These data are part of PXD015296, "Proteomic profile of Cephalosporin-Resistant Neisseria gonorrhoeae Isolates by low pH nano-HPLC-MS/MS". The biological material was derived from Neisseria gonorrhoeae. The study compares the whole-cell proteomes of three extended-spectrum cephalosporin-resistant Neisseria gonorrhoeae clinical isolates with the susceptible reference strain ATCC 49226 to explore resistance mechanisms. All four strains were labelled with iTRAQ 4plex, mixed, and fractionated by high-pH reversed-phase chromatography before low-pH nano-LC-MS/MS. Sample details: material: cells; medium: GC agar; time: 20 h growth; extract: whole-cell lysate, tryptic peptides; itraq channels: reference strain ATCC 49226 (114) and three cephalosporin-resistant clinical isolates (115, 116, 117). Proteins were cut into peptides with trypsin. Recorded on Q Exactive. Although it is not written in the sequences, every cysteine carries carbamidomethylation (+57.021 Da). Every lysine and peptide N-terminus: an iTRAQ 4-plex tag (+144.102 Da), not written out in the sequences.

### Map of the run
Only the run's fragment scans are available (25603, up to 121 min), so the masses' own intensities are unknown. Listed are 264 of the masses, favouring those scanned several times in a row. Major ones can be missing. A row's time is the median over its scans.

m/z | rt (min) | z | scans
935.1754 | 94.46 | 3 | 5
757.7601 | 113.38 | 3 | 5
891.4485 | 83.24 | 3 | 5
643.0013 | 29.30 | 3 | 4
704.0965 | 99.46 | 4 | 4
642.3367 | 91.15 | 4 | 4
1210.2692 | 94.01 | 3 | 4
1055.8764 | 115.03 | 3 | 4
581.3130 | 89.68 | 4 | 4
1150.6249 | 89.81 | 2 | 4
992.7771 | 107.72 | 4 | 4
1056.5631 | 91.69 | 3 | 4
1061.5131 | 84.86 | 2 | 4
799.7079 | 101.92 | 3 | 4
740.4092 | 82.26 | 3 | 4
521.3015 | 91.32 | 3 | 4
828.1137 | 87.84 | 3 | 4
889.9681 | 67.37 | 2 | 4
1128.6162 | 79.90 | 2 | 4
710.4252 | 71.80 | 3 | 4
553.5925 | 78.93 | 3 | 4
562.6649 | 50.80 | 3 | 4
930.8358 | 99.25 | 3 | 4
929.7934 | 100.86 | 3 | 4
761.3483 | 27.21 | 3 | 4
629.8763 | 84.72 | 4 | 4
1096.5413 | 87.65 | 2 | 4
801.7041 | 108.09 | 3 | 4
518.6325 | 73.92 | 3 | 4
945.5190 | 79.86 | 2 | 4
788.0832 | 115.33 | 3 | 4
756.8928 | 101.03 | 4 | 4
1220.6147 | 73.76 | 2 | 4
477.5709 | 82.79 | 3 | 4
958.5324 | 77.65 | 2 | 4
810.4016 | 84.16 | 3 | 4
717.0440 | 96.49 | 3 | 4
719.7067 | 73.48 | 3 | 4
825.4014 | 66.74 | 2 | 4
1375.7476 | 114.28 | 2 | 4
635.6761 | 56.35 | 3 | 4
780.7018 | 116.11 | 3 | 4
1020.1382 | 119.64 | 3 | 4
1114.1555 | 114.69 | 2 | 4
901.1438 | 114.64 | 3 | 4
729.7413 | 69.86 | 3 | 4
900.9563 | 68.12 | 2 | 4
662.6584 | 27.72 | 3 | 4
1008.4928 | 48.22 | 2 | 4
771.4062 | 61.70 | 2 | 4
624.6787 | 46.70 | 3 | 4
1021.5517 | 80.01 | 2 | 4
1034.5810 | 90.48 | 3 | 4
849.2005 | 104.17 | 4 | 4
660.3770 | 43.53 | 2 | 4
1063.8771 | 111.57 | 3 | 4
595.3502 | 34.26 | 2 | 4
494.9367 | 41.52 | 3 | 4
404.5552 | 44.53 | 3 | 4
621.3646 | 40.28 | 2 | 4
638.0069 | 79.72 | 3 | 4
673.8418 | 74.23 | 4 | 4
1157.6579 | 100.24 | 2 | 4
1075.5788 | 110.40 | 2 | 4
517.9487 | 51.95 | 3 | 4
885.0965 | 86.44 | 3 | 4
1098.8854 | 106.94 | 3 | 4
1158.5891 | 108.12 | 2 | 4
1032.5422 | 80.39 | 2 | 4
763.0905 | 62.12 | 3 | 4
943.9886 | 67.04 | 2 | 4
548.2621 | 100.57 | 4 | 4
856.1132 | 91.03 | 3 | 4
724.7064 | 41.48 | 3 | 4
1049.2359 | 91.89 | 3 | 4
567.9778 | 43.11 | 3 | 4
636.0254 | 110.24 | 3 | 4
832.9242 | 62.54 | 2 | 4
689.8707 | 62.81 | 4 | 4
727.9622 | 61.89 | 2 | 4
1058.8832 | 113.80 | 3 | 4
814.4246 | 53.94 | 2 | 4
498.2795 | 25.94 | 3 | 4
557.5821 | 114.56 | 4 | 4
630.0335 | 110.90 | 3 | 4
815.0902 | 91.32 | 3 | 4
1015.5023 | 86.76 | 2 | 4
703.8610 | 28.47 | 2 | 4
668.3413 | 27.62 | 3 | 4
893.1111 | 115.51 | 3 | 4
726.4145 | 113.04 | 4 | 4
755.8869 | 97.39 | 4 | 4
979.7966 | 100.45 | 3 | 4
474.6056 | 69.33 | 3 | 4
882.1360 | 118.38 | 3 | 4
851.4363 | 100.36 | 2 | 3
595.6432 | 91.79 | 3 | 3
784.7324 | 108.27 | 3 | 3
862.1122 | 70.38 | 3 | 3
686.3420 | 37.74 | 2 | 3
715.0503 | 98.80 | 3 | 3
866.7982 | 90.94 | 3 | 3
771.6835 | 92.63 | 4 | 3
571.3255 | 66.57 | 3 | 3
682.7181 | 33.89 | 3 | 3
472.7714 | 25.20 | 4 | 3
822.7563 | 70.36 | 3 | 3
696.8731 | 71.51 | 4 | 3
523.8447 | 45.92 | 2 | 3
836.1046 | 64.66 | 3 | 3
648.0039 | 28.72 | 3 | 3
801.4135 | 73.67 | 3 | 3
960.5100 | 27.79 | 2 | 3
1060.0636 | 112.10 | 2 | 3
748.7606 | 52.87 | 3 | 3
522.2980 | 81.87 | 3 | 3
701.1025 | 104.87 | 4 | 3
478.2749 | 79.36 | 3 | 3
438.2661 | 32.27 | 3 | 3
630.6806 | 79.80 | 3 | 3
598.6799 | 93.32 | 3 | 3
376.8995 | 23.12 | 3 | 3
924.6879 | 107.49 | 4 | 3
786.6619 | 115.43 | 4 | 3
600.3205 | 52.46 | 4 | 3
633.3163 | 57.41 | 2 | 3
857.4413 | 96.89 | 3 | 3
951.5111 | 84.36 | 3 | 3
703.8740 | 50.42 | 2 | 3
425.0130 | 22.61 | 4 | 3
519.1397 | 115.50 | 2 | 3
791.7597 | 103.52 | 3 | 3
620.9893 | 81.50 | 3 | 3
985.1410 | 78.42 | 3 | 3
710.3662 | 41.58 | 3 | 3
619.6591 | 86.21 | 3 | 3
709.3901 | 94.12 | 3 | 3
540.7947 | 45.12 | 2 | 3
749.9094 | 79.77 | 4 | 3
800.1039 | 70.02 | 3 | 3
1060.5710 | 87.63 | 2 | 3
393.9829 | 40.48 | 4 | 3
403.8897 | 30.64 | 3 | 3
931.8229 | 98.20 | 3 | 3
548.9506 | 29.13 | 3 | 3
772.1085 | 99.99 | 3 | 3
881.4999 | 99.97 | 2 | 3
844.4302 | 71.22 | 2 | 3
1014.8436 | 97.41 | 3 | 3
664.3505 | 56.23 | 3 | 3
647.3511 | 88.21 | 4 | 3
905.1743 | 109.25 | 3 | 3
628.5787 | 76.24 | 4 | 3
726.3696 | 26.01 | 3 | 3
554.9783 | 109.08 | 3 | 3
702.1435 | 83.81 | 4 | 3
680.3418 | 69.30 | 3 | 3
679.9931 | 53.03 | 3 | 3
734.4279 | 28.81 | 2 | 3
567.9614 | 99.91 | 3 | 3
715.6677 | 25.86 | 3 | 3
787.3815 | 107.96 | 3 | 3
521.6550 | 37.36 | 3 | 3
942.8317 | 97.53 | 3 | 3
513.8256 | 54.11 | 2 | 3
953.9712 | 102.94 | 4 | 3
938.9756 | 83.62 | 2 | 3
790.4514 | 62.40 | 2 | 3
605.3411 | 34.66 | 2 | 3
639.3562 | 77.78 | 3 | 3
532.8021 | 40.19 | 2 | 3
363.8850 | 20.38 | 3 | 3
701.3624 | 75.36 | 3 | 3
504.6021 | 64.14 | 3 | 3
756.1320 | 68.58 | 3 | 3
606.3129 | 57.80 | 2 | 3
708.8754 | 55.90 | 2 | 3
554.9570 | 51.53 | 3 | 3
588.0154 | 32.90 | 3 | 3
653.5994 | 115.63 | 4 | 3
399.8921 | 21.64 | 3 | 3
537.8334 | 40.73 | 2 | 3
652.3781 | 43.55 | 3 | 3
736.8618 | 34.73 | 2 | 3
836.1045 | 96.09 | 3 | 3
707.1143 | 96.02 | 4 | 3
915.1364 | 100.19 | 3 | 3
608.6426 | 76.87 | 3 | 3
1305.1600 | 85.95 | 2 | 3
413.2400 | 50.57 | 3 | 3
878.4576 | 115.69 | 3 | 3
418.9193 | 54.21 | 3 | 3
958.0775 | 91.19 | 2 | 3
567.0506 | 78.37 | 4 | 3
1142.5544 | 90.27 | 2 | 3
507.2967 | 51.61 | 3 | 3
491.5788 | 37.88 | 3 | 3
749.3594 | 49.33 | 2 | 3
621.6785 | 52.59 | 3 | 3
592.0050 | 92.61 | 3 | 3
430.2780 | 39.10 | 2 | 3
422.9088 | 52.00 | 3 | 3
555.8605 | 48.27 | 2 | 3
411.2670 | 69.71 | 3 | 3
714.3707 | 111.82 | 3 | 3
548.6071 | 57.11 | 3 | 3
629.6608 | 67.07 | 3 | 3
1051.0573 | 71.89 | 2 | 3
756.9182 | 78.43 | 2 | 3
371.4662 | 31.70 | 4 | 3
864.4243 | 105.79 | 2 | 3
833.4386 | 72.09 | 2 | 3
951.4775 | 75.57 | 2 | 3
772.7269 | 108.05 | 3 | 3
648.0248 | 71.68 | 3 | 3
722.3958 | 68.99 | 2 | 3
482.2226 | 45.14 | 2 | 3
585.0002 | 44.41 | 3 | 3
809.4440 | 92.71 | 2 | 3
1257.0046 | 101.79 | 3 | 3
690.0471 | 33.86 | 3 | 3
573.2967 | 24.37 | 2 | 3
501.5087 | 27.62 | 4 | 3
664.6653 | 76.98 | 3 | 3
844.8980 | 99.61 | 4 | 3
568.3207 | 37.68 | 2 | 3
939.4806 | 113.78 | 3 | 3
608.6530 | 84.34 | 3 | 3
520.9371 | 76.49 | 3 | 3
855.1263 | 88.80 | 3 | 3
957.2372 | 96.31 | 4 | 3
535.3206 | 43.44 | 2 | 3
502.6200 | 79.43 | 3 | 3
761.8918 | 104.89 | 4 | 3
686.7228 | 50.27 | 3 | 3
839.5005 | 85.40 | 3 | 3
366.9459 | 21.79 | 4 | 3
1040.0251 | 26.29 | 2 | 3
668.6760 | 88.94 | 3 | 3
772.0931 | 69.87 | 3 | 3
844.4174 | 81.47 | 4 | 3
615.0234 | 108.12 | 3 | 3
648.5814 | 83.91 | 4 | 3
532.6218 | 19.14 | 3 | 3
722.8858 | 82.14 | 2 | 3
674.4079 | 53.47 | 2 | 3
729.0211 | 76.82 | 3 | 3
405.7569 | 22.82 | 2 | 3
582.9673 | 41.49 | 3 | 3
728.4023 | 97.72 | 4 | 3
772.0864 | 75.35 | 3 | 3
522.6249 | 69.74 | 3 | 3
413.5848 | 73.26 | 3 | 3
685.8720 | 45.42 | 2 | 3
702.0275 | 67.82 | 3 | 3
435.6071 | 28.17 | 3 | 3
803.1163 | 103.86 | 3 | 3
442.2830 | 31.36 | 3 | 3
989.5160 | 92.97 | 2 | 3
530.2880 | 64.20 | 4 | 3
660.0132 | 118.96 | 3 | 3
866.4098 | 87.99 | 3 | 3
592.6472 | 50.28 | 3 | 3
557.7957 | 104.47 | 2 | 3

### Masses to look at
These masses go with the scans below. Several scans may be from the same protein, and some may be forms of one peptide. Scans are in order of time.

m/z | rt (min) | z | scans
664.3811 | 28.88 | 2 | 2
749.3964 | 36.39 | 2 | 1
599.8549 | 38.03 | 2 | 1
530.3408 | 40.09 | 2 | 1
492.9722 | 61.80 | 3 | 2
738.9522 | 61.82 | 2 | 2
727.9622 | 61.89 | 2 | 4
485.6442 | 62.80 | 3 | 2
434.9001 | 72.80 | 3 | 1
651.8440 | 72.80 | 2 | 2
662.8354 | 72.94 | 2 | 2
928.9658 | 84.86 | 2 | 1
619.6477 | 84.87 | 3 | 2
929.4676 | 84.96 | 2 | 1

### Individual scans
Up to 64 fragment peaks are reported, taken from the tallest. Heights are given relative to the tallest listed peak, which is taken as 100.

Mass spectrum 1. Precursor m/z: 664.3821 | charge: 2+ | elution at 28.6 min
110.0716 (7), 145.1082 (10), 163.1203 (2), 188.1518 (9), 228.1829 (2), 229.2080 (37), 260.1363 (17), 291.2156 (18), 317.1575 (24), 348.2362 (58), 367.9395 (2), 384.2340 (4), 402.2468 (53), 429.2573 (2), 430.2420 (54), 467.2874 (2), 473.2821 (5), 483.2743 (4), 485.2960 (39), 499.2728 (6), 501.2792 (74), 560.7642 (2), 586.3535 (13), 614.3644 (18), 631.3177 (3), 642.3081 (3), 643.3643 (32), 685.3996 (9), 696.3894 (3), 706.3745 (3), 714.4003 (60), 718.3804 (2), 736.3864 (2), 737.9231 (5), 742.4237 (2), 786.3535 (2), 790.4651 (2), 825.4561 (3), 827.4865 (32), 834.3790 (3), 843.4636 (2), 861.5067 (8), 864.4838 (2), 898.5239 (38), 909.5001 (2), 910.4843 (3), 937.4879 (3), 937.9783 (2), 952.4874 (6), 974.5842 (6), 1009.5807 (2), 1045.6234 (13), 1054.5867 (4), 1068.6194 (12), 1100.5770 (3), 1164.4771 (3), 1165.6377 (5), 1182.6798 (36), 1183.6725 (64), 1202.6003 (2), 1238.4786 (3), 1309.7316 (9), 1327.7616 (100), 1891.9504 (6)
Match: DGIAIAGTHGK [99%]
Fragment annotation: {"immonium H": 110.0716, "whole tag": 145.1082, "b1": 260.1363, "y1": 291.2156, "b2": 317.1575, "y2": 348.2362, "a3": 402.2468, "b3": 430.2420, "y3-H2O": 467.2874, "a4": 473.2821, "y3": 485.2960, "b4": 501.2792, "b5": 614.3644, "y5": 643.3643, "b6": 685.3996, "y6-H2O": 696.3894, "y6": 714.4003, "b7": 742.4237, "b8-H2O": 825.4561, "y7": 827.4865, "b8": 843.4636, "y8": 898.5239, "y10": 1068.6194, "precursor": 1327.7616}

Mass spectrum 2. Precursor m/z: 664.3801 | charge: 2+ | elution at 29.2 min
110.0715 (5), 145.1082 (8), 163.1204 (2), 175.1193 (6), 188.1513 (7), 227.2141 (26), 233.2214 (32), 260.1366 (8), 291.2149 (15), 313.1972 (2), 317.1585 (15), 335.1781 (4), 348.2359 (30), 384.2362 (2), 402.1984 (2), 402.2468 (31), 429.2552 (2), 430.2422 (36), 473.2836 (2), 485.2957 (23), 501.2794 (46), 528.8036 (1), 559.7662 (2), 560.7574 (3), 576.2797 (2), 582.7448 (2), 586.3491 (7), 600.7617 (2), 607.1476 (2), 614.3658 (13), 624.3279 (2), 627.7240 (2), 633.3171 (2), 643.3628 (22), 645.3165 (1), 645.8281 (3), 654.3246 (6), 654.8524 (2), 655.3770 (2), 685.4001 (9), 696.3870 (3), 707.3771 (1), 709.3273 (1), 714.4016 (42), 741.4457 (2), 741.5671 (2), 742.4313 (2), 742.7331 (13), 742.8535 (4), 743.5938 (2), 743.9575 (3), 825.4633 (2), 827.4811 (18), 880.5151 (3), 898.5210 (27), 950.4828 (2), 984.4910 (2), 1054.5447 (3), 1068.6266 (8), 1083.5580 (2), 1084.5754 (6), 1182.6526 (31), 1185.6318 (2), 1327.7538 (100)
Same precursor as scan 1. Shared peaks include that scan's y1, y2, y3, y5, y6, y7, y8 and y10.
Match: DGIAIAGTHGK [99%]
Fragment annotation: {"immonium H": 110.0715, "whole tag": 145.1082, "b1": 260.1366, "y1": 291.2149, "b2": 317.1585, "y2": 348.2359, "a3": 402.2468, "b3": 430.2422, "a4": 473.2836, "y3": 485.2957, "b4": 501.2794, "y4": 586.3491, "b5": 614.3658, "y5": 643.3628, "precursor-H2O++": 655.3770, "b6": 685.4001, "y6-H2O": 696.3870, "y6": 714.4016, "b7": 742.4313, "b8-H2O": 825.4633, "y7": 827.4811, "y8-H2O": 880.5151, "y8": 898.5210, "y10": 1068.6266, "precursor": 1327.7538}

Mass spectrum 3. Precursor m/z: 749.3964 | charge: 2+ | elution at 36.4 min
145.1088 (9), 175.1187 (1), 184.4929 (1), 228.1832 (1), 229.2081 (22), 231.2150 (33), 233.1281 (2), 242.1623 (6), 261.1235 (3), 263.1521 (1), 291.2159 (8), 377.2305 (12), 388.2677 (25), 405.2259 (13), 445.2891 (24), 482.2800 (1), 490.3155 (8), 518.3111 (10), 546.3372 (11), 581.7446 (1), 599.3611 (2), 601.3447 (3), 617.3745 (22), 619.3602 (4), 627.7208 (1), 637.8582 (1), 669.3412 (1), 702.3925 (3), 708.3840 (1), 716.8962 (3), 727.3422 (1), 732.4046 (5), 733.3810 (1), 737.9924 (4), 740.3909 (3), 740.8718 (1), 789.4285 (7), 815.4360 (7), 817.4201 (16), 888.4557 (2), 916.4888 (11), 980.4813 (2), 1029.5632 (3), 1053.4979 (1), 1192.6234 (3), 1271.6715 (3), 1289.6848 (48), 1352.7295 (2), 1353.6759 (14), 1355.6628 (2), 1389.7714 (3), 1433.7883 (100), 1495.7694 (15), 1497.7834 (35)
Match: unidentified

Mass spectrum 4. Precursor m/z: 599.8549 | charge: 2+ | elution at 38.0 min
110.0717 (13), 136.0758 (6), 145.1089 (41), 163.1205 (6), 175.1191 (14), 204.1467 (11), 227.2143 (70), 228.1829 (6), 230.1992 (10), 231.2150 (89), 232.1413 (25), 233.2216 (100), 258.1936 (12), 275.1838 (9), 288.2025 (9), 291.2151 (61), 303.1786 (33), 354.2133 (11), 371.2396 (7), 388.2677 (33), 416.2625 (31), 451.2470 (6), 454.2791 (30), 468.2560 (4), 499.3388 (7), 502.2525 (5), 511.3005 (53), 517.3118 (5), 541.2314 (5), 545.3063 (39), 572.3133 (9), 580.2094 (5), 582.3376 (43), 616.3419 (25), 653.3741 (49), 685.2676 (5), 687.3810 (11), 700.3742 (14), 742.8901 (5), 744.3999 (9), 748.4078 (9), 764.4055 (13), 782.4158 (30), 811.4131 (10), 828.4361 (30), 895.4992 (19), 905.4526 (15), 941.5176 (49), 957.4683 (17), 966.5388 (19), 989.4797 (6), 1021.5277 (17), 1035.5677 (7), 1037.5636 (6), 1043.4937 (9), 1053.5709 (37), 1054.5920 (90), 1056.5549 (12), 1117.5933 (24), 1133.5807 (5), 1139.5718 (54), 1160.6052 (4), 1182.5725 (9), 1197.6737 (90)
Match: LLQQSNPVR [90%]
Fragment annotation: {"whole tag": 145.1089, "y1": 175.1191, "a1": 230.1992, "b1": 258.1936, "y3-NH3": 354.2133, "y3": 371.2396, "y4-NH3": 468.2560, "b3": 499.3388, "y5": 572.3133, "y6": 700.3742, "y7-NH3": 811.4131, "y7": 828.4361, "y8": 941.5176}
Probably co-isolated: SALEAAGYK (2+, m/z 599.34): y1 291.2151, b2 303.1786, b3 416.2625, y2 454.2791, y3 511.3005, b4 545.3063, y4 582.3376, b5 616.3419, y5 653.3741, b6 687.3810, b7 744.3999, y6 782.4158, y7 895.4992, y8 966.5388

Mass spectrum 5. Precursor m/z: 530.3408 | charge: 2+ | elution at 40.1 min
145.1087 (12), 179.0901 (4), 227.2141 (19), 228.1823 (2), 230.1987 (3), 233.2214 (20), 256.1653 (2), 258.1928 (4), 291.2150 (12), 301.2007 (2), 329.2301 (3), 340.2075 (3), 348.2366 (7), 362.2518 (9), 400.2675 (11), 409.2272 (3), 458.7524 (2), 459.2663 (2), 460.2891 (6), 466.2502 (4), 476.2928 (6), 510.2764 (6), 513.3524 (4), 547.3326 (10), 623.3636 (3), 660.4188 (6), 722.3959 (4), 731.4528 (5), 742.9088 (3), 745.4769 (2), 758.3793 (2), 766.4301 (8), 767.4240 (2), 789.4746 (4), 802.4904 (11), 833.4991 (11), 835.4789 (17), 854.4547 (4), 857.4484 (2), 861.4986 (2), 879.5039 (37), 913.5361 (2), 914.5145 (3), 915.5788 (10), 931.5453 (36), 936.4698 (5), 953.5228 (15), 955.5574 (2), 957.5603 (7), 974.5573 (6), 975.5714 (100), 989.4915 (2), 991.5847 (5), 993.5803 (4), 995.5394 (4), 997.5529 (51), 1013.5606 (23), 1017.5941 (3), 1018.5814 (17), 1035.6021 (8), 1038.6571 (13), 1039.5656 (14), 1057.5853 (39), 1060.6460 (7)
Match: IAALANAK [90%]
Fragment annotation: {"whole tag": 145.1087, "a1": 230.1987, "b1": 258.1928, "y1": 291.2150, "b2": 329.2301, "y2": 362.2518, "b3": 400.2675, "y3-NH3": 459.2663, "y3": 476.2928, "b4": 513.3524, "y4": 547.3326, "y5": 660.4188, "y6": 731.4528, "y7": 802.4904}

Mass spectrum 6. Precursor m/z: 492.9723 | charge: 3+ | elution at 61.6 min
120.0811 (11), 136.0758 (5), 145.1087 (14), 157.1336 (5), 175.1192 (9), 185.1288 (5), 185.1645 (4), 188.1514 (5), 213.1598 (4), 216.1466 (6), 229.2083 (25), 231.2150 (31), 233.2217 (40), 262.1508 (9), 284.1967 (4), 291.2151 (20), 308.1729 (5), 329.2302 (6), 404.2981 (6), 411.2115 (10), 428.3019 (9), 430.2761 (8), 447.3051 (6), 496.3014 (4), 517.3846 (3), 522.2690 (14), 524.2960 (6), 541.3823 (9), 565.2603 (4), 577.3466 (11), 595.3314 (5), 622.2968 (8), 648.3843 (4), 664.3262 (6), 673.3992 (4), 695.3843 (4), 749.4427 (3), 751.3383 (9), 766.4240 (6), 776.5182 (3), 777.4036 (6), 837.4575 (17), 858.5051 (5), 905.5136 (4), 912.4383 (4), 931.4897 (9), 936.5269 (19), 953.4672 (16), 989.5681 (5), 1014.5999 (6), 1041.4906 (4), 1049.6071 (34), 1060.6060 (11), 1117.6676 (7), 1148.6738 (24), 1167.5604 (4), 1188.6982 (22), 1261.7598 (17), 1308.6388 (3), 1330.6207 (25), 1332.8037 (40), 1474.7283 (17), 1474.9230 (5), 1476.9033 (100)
Match: ALVLVAAPEGVK with a sodium ion in place of a proton (+21.982 Da) (unlocalised) [90%]
Fragment annotation: {"whole tag": 145.1087, "a1": 188.1514, "b1": 216.1466, "internal-LVA": 284.1967, "y1": 291.2151, "b2": 329.2302, "b3": 428.3019, "y3-NH3": 430.2761, "y3": 447.3051, "b4": 541.3823, "y5": 695.3843, "y6": 766.4240, "y7": 837.4575, "y8": 936.5269, "y9": 1049.6071, "y10": 1148.6738, "y11": 1261.7598, "precursor": 1476.9033}

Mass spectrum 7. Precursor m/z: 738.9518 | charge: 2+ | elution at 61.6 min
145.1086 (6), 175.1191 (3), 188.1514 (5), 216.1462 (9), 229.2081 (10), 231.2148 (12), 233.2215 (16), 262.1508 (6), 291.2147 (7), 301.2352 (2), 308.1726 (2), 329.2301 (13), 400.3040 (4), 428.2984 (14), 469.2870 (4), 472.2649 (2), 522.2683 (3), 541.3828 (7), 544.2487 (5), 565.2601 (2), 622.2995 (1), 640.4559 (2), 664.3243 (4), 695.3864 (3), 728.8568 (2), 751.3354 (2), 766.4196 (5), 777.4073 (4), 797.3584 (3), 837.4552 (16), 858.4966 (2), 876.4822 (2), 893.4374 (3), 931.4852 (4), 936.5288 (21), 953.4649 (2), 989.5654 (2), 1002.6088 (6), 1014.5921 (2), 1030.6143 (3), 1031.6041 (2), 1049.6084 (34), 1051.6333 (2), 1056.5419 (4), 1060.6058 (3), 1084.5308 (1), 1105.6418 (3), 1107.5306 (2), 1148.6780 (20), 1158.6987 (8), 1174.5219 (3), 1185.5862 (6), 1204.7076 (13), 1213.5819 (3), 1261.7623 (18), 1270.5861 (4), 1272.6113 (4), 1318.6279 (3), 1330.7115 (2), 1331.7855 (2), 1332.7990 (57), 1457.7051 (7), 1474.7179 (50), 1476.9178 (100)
Same neutral mass as scan 6, at another charge and at about the same time. The peaks in common include scan 6's y1, y5, y6, y7, y8, y9, y10 and y11.
Match: ALVLVAAPEGVK with a sodium ion in place of a proton (+21.982 Da); the site is not settled [90%]
Fragment annotation: {"whole tag": 145.1086, "a1": 188.1514, "b1": 216.1462, "y1": 291.2147, "a2": 301.2352, "b2": 329.2301, "a3": 400.3040, "b3": 428.2984, "b4": 541.3828, "b5": 640.4559, "y5": 695.3864, "y6": 766.4196, "y7": 837.4552, "y8": 936.5288, "y9-H2O": 1031.6041, "y9": 1049.6084, "y10": 1148.6780, "y11": 1261.7623}

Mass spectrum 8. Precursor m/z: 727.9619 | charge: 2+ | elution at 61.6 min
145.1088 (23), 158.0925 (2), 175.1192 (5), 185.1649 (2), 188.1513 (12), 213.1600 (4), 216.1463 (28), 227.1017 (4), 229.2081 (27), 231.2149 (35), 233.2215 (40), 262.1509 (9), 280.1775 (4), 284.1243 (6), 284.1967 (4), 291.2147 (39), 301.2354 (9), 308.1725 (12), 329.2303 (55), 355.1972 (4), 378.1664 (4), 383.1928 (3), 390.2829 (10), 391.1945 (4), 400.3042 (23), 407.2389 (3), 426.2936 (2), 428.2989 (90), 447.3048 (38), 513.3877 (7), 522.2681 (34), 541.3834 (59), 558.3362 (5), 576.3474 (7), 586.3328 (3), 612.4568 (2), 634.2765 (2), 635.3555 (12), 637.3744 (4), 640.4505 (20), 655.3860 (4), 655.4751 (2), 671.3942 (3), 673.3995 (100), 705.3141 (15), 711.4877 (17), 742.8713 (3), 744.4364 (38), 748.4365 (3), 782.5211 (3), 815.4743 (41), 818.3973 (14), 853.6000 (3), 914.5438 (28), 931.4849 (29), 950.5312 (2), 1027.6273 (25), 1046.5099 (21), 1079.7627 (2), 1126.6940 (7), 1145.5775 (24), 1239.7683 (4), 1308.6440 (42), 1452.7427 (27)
Relative to scan 7, this peptide measures about 21.98 Da lighter. Recurring here: that scan's b1, b2, b3, b4, b5 and y1. Shifted by that mass: that scan's y5 to 673.3995, y6 to 744.4364, y7 to 815.4743, y8 to 914.5438, y9 to 1027.6273.
Match: ALVLVAAPEGVK [99%]
Fragment annotation: {"whole tag": 145.1088, "internal-LV-CO": 185.1649, "a1": 188.1513, "internal-LV": 213.1600, "b1": 216.1463, "internal-PE": 227.1017, "internal-PEG": 284.1243, "internal-LVA": 284.1967, "y1": 291.2147, "a2": 301.2354, "b2": 329.2303, "internal-PEGV": 383.1928, "y2": 390.2829, "a3": 400.3042, "b3": 428.2989, "y3": 447.3048, "a4": 513.3877, "b4": 541.3834, "y4-H2O": 558.3362, "y4": 576.3474, "a5": 612.4568, "b5": 640.4505, "y5-H2O": 655.3860, "y5": 673.3995, "b6": 711.4877, "y6": 744.4364, "b7": 782.5211, "y7": 815.4743, "y8": 914.5438, "y9": 1027.6273, "y10": 1126.6940, "y11": 1239.7683}
Probably co-isolated: YVDLIANEESR (2+, m/z 726.88): y1 175.1192, y2 262.1509, y3 391.1945, b2 407.2389, b3 522.2681, y5 634.2765, b4 635.3555, y6 705.3141, b5 748.4365, y7 818.3973, y8 931.4849, y9 1046.5099, y10 1145.5775

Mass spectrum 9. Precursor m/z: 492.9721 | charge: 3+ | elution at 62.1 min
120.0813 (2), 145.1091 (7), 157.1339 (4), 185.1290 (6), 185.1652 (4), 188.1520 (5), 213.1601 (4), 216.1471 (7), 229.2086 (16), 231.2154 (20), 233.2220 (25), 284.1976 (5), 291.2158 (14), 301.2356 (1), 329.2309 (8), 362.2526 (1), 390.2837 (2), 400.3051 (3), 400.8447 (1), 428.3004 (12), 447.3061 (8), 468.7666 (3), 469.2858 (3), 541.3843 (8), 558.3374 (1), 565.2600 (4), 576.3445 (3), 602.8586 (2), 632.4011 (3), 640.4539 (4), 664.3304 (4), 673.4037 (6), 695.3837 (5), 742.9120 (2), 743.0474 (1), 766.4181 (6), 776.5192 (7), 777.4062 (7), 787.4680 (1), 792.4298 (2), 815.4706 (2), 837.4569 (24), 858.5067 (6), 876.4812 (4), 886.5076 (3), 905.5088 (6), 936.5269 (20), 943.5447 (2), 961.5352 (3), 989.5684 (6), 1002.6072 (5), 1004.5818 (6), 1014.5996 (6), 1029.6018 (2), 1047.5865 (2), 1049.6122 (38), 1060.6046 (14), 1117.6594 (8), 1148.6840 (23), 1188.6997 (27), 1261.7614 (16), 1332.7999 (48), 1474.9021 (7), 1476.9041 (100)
The same precursor as scan 6. Recurring here: that scan's y3, y5, y6, y7, y8, y9, y10 and y11.
Match: ALVLVAAPEGVK and a sodium ion in place of a proton (+21.982 Da), position not fixed by the fragments [90%]
Fragment annotation: {"whole tag": 145.1091, "a1": 188.1520, "b1": 216.1471, "internal-LVA": 284.1976, "y1": 291.2158, "a2": 301.2356, "b2": 329.2309, "y2": 390.2837, "a3": 400.3051, "b3": 428.3004, "y3": 447.3061, "y8++": 468.7666, "b4": 541.3843, "b5": 640.4539, "y5": 695.3837, "y6": 766.4181, "y7": 837.4569, "y8": 936.5269, "y9": 1049.6122, "y10": 1148.6840, "y11": 1261.7614, "precursor": 1476.9041}

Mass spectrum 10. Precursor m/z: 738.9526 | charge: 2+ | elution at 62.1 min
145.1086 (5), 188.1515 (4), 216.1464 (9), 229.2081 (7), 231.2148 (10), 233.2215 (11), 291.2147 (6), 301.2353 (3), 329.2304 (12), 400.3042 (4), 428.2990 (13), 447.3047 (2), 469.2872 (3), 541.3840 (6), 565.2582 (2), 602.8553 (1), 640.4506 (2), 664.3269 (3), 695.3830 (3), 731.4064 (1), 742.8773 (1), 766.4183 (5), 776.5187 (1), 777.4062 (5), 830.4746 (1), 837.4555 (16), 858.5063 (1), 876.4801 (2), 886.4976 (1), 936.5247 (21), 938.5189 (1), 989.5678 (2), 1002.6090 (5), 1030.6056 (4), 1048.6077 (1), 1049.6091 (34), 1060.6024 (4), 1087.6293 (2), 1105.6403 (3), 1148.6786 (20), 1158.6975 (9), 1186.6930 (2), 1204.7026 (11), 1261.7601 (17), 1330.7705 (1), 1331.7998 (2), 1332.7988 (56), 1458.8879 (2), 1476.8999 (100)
The same precursor as scan 7. The peaks in common include that scan's y1, y5, y6, y7, y8, y9, y10 and y11.
Match: ALVLVAAPEGVK, carrying a sodium ion in place of a proton (+21.982 Da) at an undetermined site [90%]
Fragment annotation: {"whole tag": 145.1086, "a1": 188.1515, "b1": 216.1464, "y1": 291.2147, "a2": 301.2353, "b2": 329.2304, "a3": 400.3042, "b3": 428.2990, "y3": 447.3047, "b4": 541.3840, "b5": 640.4506, "y5": 695.3830, "y6": 766.4183, "y7": 837.4555, "y8": 936.5247, "a9": 1002.6090, "b9": 1030.6056, "y9": 1049.6091, "b10": 1087.6293, "y10": 1148.6786, "a11": 1158.6975, "b11": 1186.6930, "y11": 1261.7601, "precursor": 1476.8999}

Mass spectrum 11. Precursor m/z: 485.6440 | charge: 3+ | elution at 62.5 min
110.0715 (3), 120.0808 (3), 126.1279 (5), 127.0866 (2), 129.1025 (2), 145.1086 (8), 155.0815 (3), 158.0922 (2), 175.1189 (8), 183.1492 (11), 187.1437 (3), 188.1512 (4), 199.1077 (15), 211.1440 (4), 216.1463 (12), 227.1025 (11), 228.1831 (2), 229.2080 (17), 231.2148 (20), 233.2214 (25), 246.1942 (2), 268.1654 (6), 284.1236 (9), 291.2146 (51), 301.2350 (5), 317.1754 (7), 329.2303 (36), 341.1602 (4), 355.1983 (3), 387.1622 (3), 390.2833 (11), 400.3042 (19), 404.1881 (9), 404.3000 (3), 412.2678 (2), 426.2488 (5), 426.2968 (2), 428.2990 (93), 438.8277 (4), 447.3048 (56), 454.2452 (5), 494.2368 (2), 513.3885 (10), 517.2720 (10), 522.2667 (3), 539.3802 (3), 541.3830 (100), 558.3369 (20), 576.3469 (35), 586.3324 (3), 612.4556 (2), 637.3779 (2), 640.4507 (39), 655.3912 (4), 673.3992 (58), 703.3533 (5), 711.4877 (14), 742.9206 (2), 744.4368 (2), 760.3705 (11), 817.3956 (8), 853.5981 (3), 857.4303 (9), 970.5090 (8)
The same neutral mass as scan 8, in a different charge state. Shared peaks include scan 8's b5, b6, y1, y2, y3, y4, y5 and y6.
Match: ALVLVAAPEGVK [99%]
Fragment annotation: {"whole tag": 145.1086, "a1": 188.1512, "internal-PE-CO": 199.1077, "b1": 216.1463, "internal-PE": 227.1025, "internal-PEG": 284.1236, "y1": 291.2146, "a2": 301.2350, "b2": 329.2303, "y2": 390.2833, "a3": 400.3042, "b3": 428.2990, "y3": 447.3048, "a4": 513.3885, "b4": 541.3830, "y4-H2O": 558.3369, "y4": 576.3469, "a5": 612.4556, "b5": 640.4507, "y5-H2O": 655.3912, "y5": 673.3992, "b6": 711.4877, "y6": 744.4368}

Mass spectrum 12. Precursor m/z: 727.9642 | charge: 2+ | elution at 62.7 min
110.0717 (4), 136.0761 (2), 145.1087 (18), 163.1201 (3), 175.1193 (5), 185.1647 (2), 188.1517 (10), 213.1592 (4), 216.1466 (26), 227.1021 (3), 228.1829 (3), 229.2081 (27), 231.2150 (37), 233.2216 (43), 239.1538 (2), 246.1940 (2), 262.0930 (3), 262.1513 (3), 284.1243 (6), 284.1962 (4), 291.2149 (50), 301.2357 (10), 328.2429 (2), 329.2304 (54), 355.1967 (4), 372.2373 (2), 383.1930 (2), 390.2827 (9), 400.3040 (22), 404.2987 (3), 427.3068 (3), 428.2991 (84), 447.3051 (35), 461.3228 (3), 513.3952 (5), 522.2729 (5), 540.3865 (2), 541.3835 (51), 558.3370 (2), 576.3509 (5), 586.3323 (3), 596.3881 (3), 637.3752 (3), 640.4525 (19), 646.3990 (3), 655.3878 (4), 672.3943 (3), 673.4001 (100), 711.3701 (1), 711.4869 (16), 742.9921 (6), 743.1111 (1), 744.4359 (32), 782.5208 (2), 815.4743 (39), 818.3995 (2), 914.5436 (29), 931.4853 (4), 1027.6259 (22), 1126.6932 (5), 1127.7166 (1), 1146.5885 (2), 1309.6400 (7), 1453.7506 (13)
Same neutral mass as scan 11, in a different charge state and at about the same time. The peaks in common include scan 11's b5, b6, y1, y2, y3, y4, y5 and y6.
Match: ALVLVAAPEGVK [99%]
Fragment annotation: {"whole tag": 145.1087, "internal-LV-CO": 185.1647, "a1": 188.1517, "internal-LV": 213.1592, "b1": 216.1466, "internal-PE": 227.1021, "internal-PEG": 284.1243, "internal-LVA": 284.1962, "y1": 291.2149, "a2": 301.2357, "b2": 329.2304, "internal-PEGV": 383.1930, "y2": 390.2827, "a3": 400.3040, "b3": 428.2991, "y3": 447.3051, "b4": 541.3835, "y4-H2O": 558.3370, "y4": 576.3509, "b5": 640.4525, "y5-H2O": 655.3878, "y5": 673.4001, "b6": 711.4869, "y6": 744.4359, "b7": 782.5208, "y7": 815.4743, "y8": 914.5436, "y9": 1027.6259, "y10": 1126.6932}

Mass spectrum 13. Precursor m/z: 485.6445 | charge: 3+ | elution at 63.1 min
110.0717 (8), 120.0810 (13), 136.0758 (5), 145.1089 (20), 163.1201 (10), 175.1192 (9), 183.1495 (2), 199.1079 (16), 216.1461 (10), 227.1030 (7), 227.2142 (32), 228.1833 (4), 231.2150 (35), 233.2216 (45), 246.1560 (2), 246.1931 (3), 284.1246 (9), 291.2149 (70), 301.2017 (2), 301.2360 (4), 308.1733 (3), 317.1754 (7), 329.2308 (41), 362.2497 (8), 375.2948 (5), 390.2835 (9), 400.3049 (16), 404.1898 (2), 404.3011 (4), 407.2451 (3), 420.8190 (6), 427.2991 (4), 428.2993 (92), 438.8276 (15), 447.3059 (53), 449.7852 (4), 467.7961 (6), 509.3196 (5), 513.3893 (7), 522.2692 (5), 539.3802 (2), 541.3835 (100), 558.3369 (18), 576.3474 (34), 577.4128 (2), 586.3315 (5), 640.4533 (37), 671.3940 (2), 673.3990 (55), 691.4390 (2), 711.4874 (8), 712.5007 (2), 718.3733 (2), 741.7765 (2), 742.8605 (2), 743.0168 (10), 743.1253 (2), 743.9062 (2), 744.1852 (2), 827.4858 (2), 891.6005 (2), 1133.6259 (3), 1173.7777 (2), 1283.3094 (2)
The same precursor as scan 11. The peaks in common include scan 11's b4, b5, b6, y1, y2, y3, y4 and y5.
Match: ALVLVAAPEGVK [99%]
Fragment annotation: {"whole tag": 145.1089, "internal-PE-CO": 199.1079, "b1": 216.1461, "internal-PE": 227.1030, "internal-PEG": 284.1246, "y1": 291.2149, "a2": 301.2360, "b2": 329.2308, "y2": 390.2835, "a3": 400.3049, "b3": 428.2993, "y3": 447.3059, "a4": 513.3893, "b4": 541.3835, "y4-H2O": 558.3369, "y4": 576.3474, "b5": 640.4533, "y5": 673.3990, "b6": 711.4874}

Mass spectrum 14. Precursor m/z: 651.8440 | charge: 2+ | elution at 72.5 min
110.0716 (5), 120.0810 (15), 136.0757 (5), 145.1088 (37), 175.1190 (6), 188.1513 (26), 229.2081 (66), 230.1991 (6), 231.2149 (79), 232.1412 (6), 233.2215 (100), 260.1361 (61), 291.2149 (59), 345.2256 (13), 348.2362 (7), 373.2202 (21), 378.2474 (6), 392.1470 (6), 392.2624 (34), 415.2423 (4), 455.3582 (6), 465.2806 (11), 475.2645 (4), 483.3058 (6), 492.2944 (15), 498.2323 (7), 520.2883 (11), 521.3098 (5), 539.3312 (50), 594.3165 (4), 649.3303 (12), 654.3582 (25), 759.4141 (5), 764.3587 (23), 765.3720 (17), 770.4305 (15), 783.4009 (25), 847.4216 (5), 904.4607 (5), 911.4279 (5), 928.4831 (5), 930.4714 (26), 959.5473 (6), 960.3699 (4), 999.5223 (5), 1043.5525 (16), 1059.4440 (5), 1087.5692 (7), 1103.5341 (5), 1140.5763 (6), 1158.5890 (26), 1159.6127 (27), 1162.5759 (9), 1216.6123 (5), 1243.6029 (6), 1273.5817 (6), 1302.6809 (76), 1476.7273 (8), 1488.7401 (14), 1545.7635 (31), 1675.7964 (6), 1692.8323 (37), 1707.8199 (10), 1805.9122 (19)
Match: DLFEDFTK [99%]
Fragment annotation: {"immonium F": 120.0810, "whole tag": 145.1088, "a1": 232.1412, "b1": 260.1361, "y1": 291.2149, "a2": 345.2256, "b2": 373.2202, "internal-FED": 392.1470, "y2": 392.2624, "a3": 492.2944, "b3": 520.2883, "y3": 539.3312, "b4": 649.3303, "y4": 654.3582, "b5": 764.3587, "y5": 783.4009, "b6": 911.4279, "y6": 930.4714, "y7": 1043.5525, "precursor": 1302.6809}

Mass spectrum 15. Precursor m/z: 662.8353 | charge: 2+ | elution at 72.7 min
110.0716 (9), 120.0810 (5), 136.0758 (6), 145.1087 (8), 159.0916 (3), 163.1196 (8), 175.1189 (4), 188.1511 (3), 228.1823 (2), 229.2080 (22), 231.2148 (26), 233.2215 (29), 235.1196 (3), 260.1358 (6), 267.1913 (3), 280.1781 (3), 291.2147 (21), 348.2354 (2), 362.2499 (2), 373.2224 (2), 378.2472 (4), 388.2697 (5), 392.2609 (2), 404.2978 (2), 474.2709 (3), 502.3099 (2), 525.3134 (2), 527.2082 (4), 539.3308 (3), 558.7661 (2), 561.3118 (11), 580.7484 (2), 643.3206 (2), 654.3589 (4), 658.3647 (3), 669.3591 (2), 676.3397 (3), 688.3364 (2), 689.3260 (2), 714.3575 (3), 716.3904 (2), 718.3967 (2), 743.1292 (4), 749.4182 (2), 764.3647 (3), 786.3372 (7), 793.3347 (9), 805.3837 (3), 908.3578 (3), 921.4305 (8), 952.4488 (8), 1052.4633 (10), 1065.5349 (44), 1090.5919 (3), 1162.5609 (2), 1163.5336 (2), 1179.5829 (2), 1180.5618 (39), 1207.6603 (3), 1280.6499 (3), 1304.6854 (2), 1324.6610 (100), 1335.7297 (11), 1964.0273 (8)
Relative to scan 14, the neutral mass is about 21.98 Da heavier. Shared peaks include scan 14's b1, b2, y1, y2, y3 and y4. Moved by the same mass: scan 14's b5 to 786.3372, y5 to 805.3837, y6 to 952.4488, y7 to 1065.5349.
Match: DLFEDFTK with a sodium ion in place of a proton (+21.982 Da) (unlocalised) [90%]
Fragment annotation: {"immonium F": 120.0810, "whole tag": 145.1087, "b1": 260.1358, "y1": 291.2147, "b2": 373.2224, "y2": 392.2609, "internal-LFE[+21.9819]D": 527.2082, "y3": 539.3308, "y4": 654.3589, "b5": 786.3372, "y5": 805.3837, "y6": 952.4488, "y7": 1065.5349, "precursor": 1324.6610}

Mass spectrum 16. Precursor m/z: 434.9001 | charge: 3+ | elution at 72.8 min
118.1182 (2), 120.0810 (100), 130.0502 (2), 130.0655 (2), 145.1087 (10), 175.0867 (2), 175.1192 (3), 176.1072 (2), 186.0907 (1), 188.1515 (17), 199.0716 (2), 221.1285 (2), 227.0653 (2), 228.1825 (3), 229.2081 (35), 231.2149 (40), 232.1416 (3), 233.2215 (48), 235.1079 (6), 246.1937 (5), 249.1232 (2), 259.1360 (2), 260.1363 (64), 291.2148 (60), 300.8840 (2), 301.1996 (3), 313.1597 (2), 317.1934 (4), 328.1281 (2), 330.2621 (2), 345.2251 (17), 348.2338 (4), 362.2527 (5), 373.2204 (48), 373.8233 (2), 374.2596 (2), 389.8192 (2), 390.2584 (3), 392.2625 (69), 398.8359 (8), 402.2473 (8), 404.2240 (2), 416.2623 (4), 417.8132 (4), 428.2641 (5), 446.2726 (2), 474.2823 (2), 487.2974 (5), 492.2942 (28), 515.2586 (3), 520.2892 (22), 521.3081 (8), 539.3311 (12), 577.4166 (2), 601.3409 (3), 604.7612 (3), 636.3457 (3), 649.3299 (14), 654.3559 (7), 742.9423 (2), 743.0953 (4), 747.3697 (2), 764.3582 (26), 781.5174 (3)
The same neutral mass as scan 14, at another charge and at about the same time. Recurring here: scan 14's b2, b3, b4, b5, y1, y2, y3 and y4.
Match: DLFEDFTK [99%]
Fragment annotation: {"immonium F": 120.0810, "whole tag": 145.1087, "internal-FT-CO": 221.1285, "a1": 232.1416, "internal-FT": 249.1232, "b1": 260.1363, "y1": 291.2148, "a2": 345.2251, "b2": 373.2204, "y2": 392.2625, "a3": 492.2942, "b3": 520.2892, "y3": 539.3311, "y4-H2O": 636.3457, "b4": 649.3299, "y4": 654.3559, "b5": 764.3582}

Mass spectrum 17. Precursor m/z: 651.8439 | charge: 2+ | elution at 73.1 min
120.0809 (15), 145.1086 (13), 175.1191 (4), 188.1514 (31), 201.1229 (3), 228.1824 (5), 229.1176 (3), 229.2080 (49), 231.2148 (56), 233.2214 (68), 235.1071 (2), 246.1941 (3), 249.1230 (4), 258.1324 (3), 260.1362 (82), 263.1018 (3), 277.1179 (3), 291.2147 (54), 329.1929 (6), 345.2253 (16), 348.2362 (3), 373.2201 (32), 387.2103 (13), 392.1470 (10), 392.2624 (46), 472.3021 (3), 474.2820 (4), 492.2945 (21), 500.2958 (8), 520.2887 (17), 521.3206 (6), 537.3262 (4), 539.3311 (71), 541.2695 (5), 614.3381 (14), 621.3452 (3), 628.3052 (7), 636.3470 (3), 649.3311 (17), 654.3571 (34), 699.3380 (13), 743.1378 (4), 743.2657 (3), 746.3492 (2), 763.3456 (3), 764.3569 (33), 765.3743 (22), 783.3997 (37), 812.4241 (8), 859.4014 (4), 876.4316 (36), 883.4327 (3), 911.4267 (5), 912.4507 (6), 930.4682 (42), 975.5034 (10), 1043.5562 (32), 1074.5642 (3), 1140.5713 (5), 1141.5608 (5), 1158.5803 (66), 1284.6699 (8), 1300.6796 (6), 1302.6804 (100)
The same precursor as scan 14. Shared peaks include that scan's b6, y1, y2, y3, y4, y5, y6 and y7.
Match: DLFEDFTK [99%]
Fragment annotation: {"immonium F": 120.0809, "whole tag": 145.1086, "internal-DF-CO": 235.1071, "internal-FT": 249.1230, "b1": 260.1362, "internal-DF": 263.1018, "internal-FE": 277.1179, "y1": 291.2147, "a2": 345.2253, "b2": 373.2201, "internal-FED": 392.1470, "y2": 392.2624, "a3": 492.2945, "b3": 520.2887, "y3-H2O": 521.3206, "y3": 539.3311, "y4-H2O": 636.3470, "b4": 649.3311, "y4": 654.3571, "b5-H2O": 746.3492, "b5": 764.3569, "y5": 783.3997, "a6": 883.4327, "b6": 911.4267, "y6-H2O": 912.4507, "y6": 930.4682, "y7": 1043.5562, "precursor": 1302.6804}
Probably co-isolated: AGNLNFDVVIASPDAM[+15.9949]R (3+, m/z 650.67): y1 175.1191, b3 387.2103, b4 500.2958, b5 614.3381, b7 876.4316, b8 975.5034, b9 1074.5642

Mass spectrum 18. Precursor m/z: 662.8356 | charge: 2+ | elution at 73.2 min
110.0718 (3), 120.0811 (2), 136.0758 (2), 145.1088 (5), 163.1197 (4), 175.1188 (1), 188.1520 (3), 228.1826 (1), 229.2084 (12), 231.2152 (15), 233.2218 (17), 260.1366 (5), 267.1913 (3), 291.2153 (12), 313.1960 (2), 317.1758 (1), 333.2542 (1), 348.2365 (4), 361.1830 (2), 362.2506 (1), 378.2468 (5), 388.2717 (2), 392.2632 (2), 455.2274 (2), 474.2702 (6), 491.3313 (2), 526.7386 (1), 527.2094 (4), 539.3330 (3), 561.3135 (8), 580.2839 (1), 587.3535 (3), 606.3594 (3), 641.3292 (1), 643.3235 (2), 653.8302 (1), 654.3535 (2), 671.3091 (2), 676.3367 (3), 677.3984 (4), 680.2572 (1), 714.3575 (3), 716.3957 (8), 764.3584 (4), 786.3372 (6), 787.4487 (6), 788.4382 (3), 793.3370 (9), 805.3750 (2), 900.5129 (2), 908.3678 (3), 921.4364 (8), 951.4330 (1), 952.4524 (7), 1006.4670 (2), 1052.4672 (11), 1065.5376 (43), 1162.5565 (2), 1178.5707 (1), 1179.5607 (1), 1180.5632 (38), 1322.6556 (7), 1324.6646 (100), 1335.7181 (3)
The same precursor as scan 15. The peaks in common include that scan's b5, y1, y2, y3, y4, y5, y6 and y7.
Match: DLFEDFTK plus a sodium ion in place of a proton (+21.982 Da), site not determined [90%]
Fragment annotation: {"immonium F": 120.0811, "whole tag": 145.1088, "b1": 260.1366, "y1": 291.2153, "y2": 392.2632, "internal-LFE[+21.9819]D": 527.2094, "y3": 539.3330, "a4": 643.3235, "precursor-H2O++": 653.8302, "y4": 654.3535, "b4": 671.3091, "b5": 786.3372, "y5": 805.3750, "y6": 952.4524, "y7": 1065.5376, "precursor": 1324.6646}

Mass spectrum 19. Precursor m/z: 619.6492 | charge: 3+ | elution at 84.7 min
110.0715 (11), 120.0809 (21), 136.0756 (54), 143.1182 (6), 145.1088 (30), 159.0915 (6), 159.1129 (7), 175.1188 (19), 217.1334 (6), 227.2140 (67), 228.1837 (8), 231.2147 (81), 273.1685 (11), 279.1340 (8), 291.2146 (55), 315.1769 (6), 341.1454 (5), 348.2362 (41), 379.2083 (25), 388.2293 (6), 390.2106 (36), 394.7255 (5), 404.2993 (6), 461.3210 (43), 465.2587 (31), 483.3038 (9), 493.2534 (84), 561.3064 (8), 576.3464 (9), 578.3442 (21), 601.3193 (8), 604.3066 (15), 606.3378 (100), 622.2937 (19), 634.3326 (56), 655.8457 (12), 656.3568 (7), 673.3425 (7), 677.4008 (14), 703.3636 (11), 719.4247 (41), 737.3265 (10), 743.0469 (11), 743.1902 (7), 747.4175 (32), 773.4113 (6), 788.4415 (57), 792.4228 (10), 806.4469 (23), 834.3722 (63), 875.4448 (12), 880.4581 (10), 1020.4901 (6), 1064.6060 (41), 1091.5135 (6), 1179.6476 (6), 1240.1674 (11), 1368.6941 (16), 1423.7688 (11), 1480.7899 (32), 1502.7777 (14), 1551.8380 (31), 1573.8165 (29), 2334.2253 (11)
Match: SSAPFLYLPDQDFGR [99%]
Fragment annotation: {"immonium F": 120.0809, "immonium Y": 136.0756, "whole tag": 145.1088, "y1": 175.1188, "internal-PDQ": 341.1454, "y3": 379.2083, "b3": 390.2106, "a5": 606.3378, "y5": 622.2937, "b5": 634.3326, "a6": 719.4247, "y6": 737.3265, "b6": 747.4175, "y7": 834.3722}

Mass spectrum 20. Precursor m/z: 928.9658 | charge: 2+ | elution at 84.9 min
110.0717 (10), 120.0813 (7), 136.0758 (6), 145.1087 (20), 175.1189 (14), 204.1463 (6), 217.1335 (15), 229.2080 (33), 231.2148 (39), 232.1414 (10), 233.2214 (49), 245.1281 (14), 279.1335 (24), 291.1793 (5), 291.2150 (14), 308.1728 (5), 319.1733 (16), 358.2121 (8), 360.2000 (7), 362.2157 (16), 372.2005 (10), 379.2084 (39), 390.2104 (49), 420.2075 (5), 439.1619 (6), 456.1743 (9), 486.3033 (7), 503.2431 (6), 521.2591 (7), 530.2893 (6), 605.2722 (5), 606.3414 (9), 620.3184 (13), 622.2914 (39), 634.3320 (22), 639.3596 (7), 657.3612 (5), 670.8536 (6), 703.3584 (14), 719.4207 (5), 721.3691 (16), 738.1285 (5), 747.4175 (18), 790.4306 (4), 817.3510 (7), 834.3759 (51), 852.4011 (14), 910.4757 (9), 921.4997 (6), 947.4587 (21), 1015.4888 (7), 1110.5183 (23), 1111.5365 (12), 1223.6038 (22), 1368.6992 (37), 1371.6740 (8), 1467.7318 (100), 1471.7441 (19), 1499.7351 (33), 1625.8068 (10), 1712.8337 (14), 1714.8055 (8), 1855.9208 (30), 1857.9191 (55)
The same neutral mass as scan 19, in a different charge state and at about the same time. Recurring here: scan 19's b3, b5, b6, y1, y3, y5 and y7.
Match: SSAPFLYLPDQDFGR [99%]
Fragment annotation: {"immonium F": 120.0813, "immonium Y": 136.0758, "whole tag": 145.1087, "y1": 175.1189, "a1": 204.1463, "internal-PF-CO": 217.1335, "b1": 232.1414, "internal-PF": 245.1281, "a2": 291.1793, "b2": 319.1733, "internal-PFL": 358.2121, "a3": 362.2157, "b3-H2O": 372.2005, "y3": 379.2084, "b3": 390.2104, "internal-PDQD": 456.1743, "y5-NH3": 605.2722, "a5": 606.3414, "y5": 622.2914, "b5": 634.3320, "a6": 719.4207, "b6": 747.4175, "y7-NH3": 817.3510, "y7": 834.3759, "b7": 910.4757, "y8": 947.4587, "y9": 1110.5183, "y10": 1223.6038, "y12": 1467.7318, "b13": 1625.8068}

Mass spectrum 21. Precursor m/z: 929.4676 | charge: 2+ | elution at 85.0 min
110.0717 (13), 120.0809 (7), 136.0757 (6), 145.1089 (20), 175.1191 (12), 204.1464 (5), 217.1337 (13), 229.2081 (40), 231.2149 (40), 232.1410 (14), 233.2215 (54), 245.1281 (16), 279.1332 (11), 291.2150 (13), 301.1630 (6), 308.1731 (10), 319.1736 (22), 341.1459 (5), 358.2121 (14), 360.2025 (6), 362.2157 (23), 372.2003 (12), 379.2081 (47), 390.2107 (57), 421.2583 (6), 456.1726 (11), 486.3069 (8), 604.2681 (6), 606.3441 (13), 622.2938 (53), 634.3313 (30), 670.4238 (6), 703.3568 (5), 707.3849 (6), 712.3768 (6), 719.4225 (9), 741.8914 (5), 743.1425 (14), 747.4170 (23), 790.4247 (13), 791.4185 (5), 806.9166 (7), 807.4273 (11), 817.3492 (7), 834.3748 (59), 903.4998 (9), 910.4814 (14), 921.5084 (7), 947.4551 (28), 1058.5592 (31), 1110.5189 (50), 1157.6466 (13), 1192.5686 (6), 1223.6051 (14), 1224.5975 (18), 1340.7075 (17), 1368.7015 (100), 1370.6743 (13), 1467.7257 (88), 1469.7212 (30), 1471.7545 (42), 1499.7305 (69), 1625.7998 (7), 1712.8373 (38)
Match: SSAPFLYLPDQDFGR picked at isotope +1 [99%]
Fragment annotation: {"immonium F": 120.0809, "immonium Y": 136.0757, "whole tag": 145.1089, "y1": 175.1191, "a1": 204.1464, "internal-PF-CO": 217.1337, "b1": 232.1410, "internal-PF": 245.1281, "b2-H2O": 301.1630, "b2": 319.1736, "internal-PDQ": 341.1459, "internal-PFL": 358.2121, "a3": 362.2157, "b3-H2O": 372.2003, "y3": 379.2081, "b3": 390.2107, "internal-PDQD": 456.1726, "y5": 622.2938, "b5": 634.3313, "a6": 719.4225, "b6": 747.4170, "y7-NH3": 817.3492, "y7": 834.3748, "b7": 910.4814, "y8": 947.4551, "y9": 1110.5189, "y10": 1223.6051, "y11": 1370.6743, "y12": 1467.7257, "b13": 1625.7998}

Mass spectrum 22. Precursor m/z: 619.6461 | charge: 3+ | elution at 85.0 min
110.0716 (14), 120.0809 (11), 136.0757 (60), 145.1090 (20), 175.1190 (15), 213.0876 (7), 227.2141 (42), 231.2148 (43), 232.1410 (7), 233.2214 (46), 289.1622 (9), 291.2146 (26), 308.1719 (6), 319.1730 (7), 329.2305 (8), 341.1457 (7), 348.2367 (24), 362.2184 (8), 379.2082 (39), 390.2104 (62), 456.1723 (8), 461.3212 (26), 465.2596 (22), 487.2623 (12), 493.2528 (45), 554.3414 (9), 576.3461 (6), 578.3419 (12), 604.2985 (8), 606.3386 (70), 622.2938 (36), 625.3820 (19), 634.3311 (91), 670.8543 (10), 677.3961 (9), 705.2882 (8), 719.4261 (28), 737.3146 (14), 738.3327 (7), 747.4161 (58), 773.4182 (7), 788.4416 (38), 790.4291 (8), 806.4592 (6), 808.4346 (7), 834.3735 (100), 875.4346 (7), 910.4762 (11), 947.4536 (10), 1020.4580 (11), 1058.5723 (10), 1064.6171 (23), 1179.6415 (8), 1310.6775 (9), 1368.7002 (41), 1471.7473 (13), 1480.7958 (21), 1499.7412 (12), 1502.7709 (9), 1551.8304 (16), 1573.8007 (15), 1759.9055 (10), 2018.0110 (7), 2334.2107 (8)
Same neutral mass as scan 20, at another charge and at about the same time. Recurring here: that scan's b5, b6, b7, y1, y3, y5, y7 and y8.
Match: SSAPFLYLPDQDFGR [99%]
Fragment annotation: {"immonium F": 120.0809, "immonium Y": 136.0757, "whole tag": 145.1090, "y1": 175.1190, "b1": 232.1410, "b2": 319.1730, "internal-PDQ": 341.1457, "a3": 362.2184, "y3": 379.2082, "b3": 390.2104, "internal-PDQD": 456.1723, "b4": 487.2623, "a5": 606.3386, "y5": 622.2938, "b5": 634.3311, "y6": 737.3146, "b6": 747.4161, "y7": 834.3735, "b7": 910.4762, "y8": 947.4536}

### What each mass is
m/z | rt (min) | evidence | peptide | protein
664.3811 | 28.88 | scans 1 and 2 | DGIAIAGTHGK | murC
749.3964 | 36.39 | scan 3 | not assigned | -
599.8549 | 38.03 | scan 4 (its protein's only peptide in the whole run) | LLQQSNPVR | rfbD (rests on one peptide)
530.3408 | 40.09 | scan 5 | IAALANAK | Acyl-transferase MsbB (Q8VPB4)
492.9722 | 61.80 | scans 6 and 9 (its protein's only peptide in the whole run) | ALVLVAAPEGVK plus a sodium ion in place of a proton (+21.982 Da), site not determined | upp (rests on one peptide)
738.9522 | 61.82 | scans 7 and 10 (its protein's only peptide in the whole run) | ALVLVAAPEGVK plus a sodium ion in place of a proton (+21.982 Da), site not determined | upp (rests on one peptide)
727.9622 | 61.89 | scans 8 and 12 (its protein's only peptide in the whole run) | ALVLVAAPEGVK | upp (rests on one peptide)
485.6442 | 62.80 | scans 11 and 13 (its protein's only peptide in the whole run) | ALVLVAAPEGVK | upp (rests on one peptide)
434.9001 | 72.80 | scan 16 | DLFEDFTK | murC
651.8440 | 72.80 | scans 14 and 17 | DLFEDFTK | murC
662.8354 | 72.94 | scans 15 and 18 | DLFEDFTK with a sodium ion in place of a proton (+21.982 Da) (unlocalised) | murC
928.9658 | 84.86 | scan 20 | SSAPFLYLPDQDFGR | Acyl-transferase MsbB (Q8VPB4)
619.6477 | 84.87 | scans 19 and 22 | SSAPFLYLPDQDFGR | Acyl-transferase MsbB (Q8VPB4)
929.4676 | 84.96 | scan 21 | SSAPFLYLPDQDFGR picked at isotope +1 | Acyl-transferase MsbB (Q8VPB4)

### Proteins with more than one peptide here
- Scans 1, 2, 14, 15, 16, 17 and 18: 2 peptides of UDP-N-acetylmuramate--L-alanine ligase (murC, Q5F6L9). These scans cover residues 107-117 and 376-383 of its 469 residues.
- Scans 5, 19, 20, 21 and 22: 2 peptides of Acyl-transferase MsbB (htrB_2, Q8VPB4). These scans cover residues 180-194 and 216-223 of its 293 residues.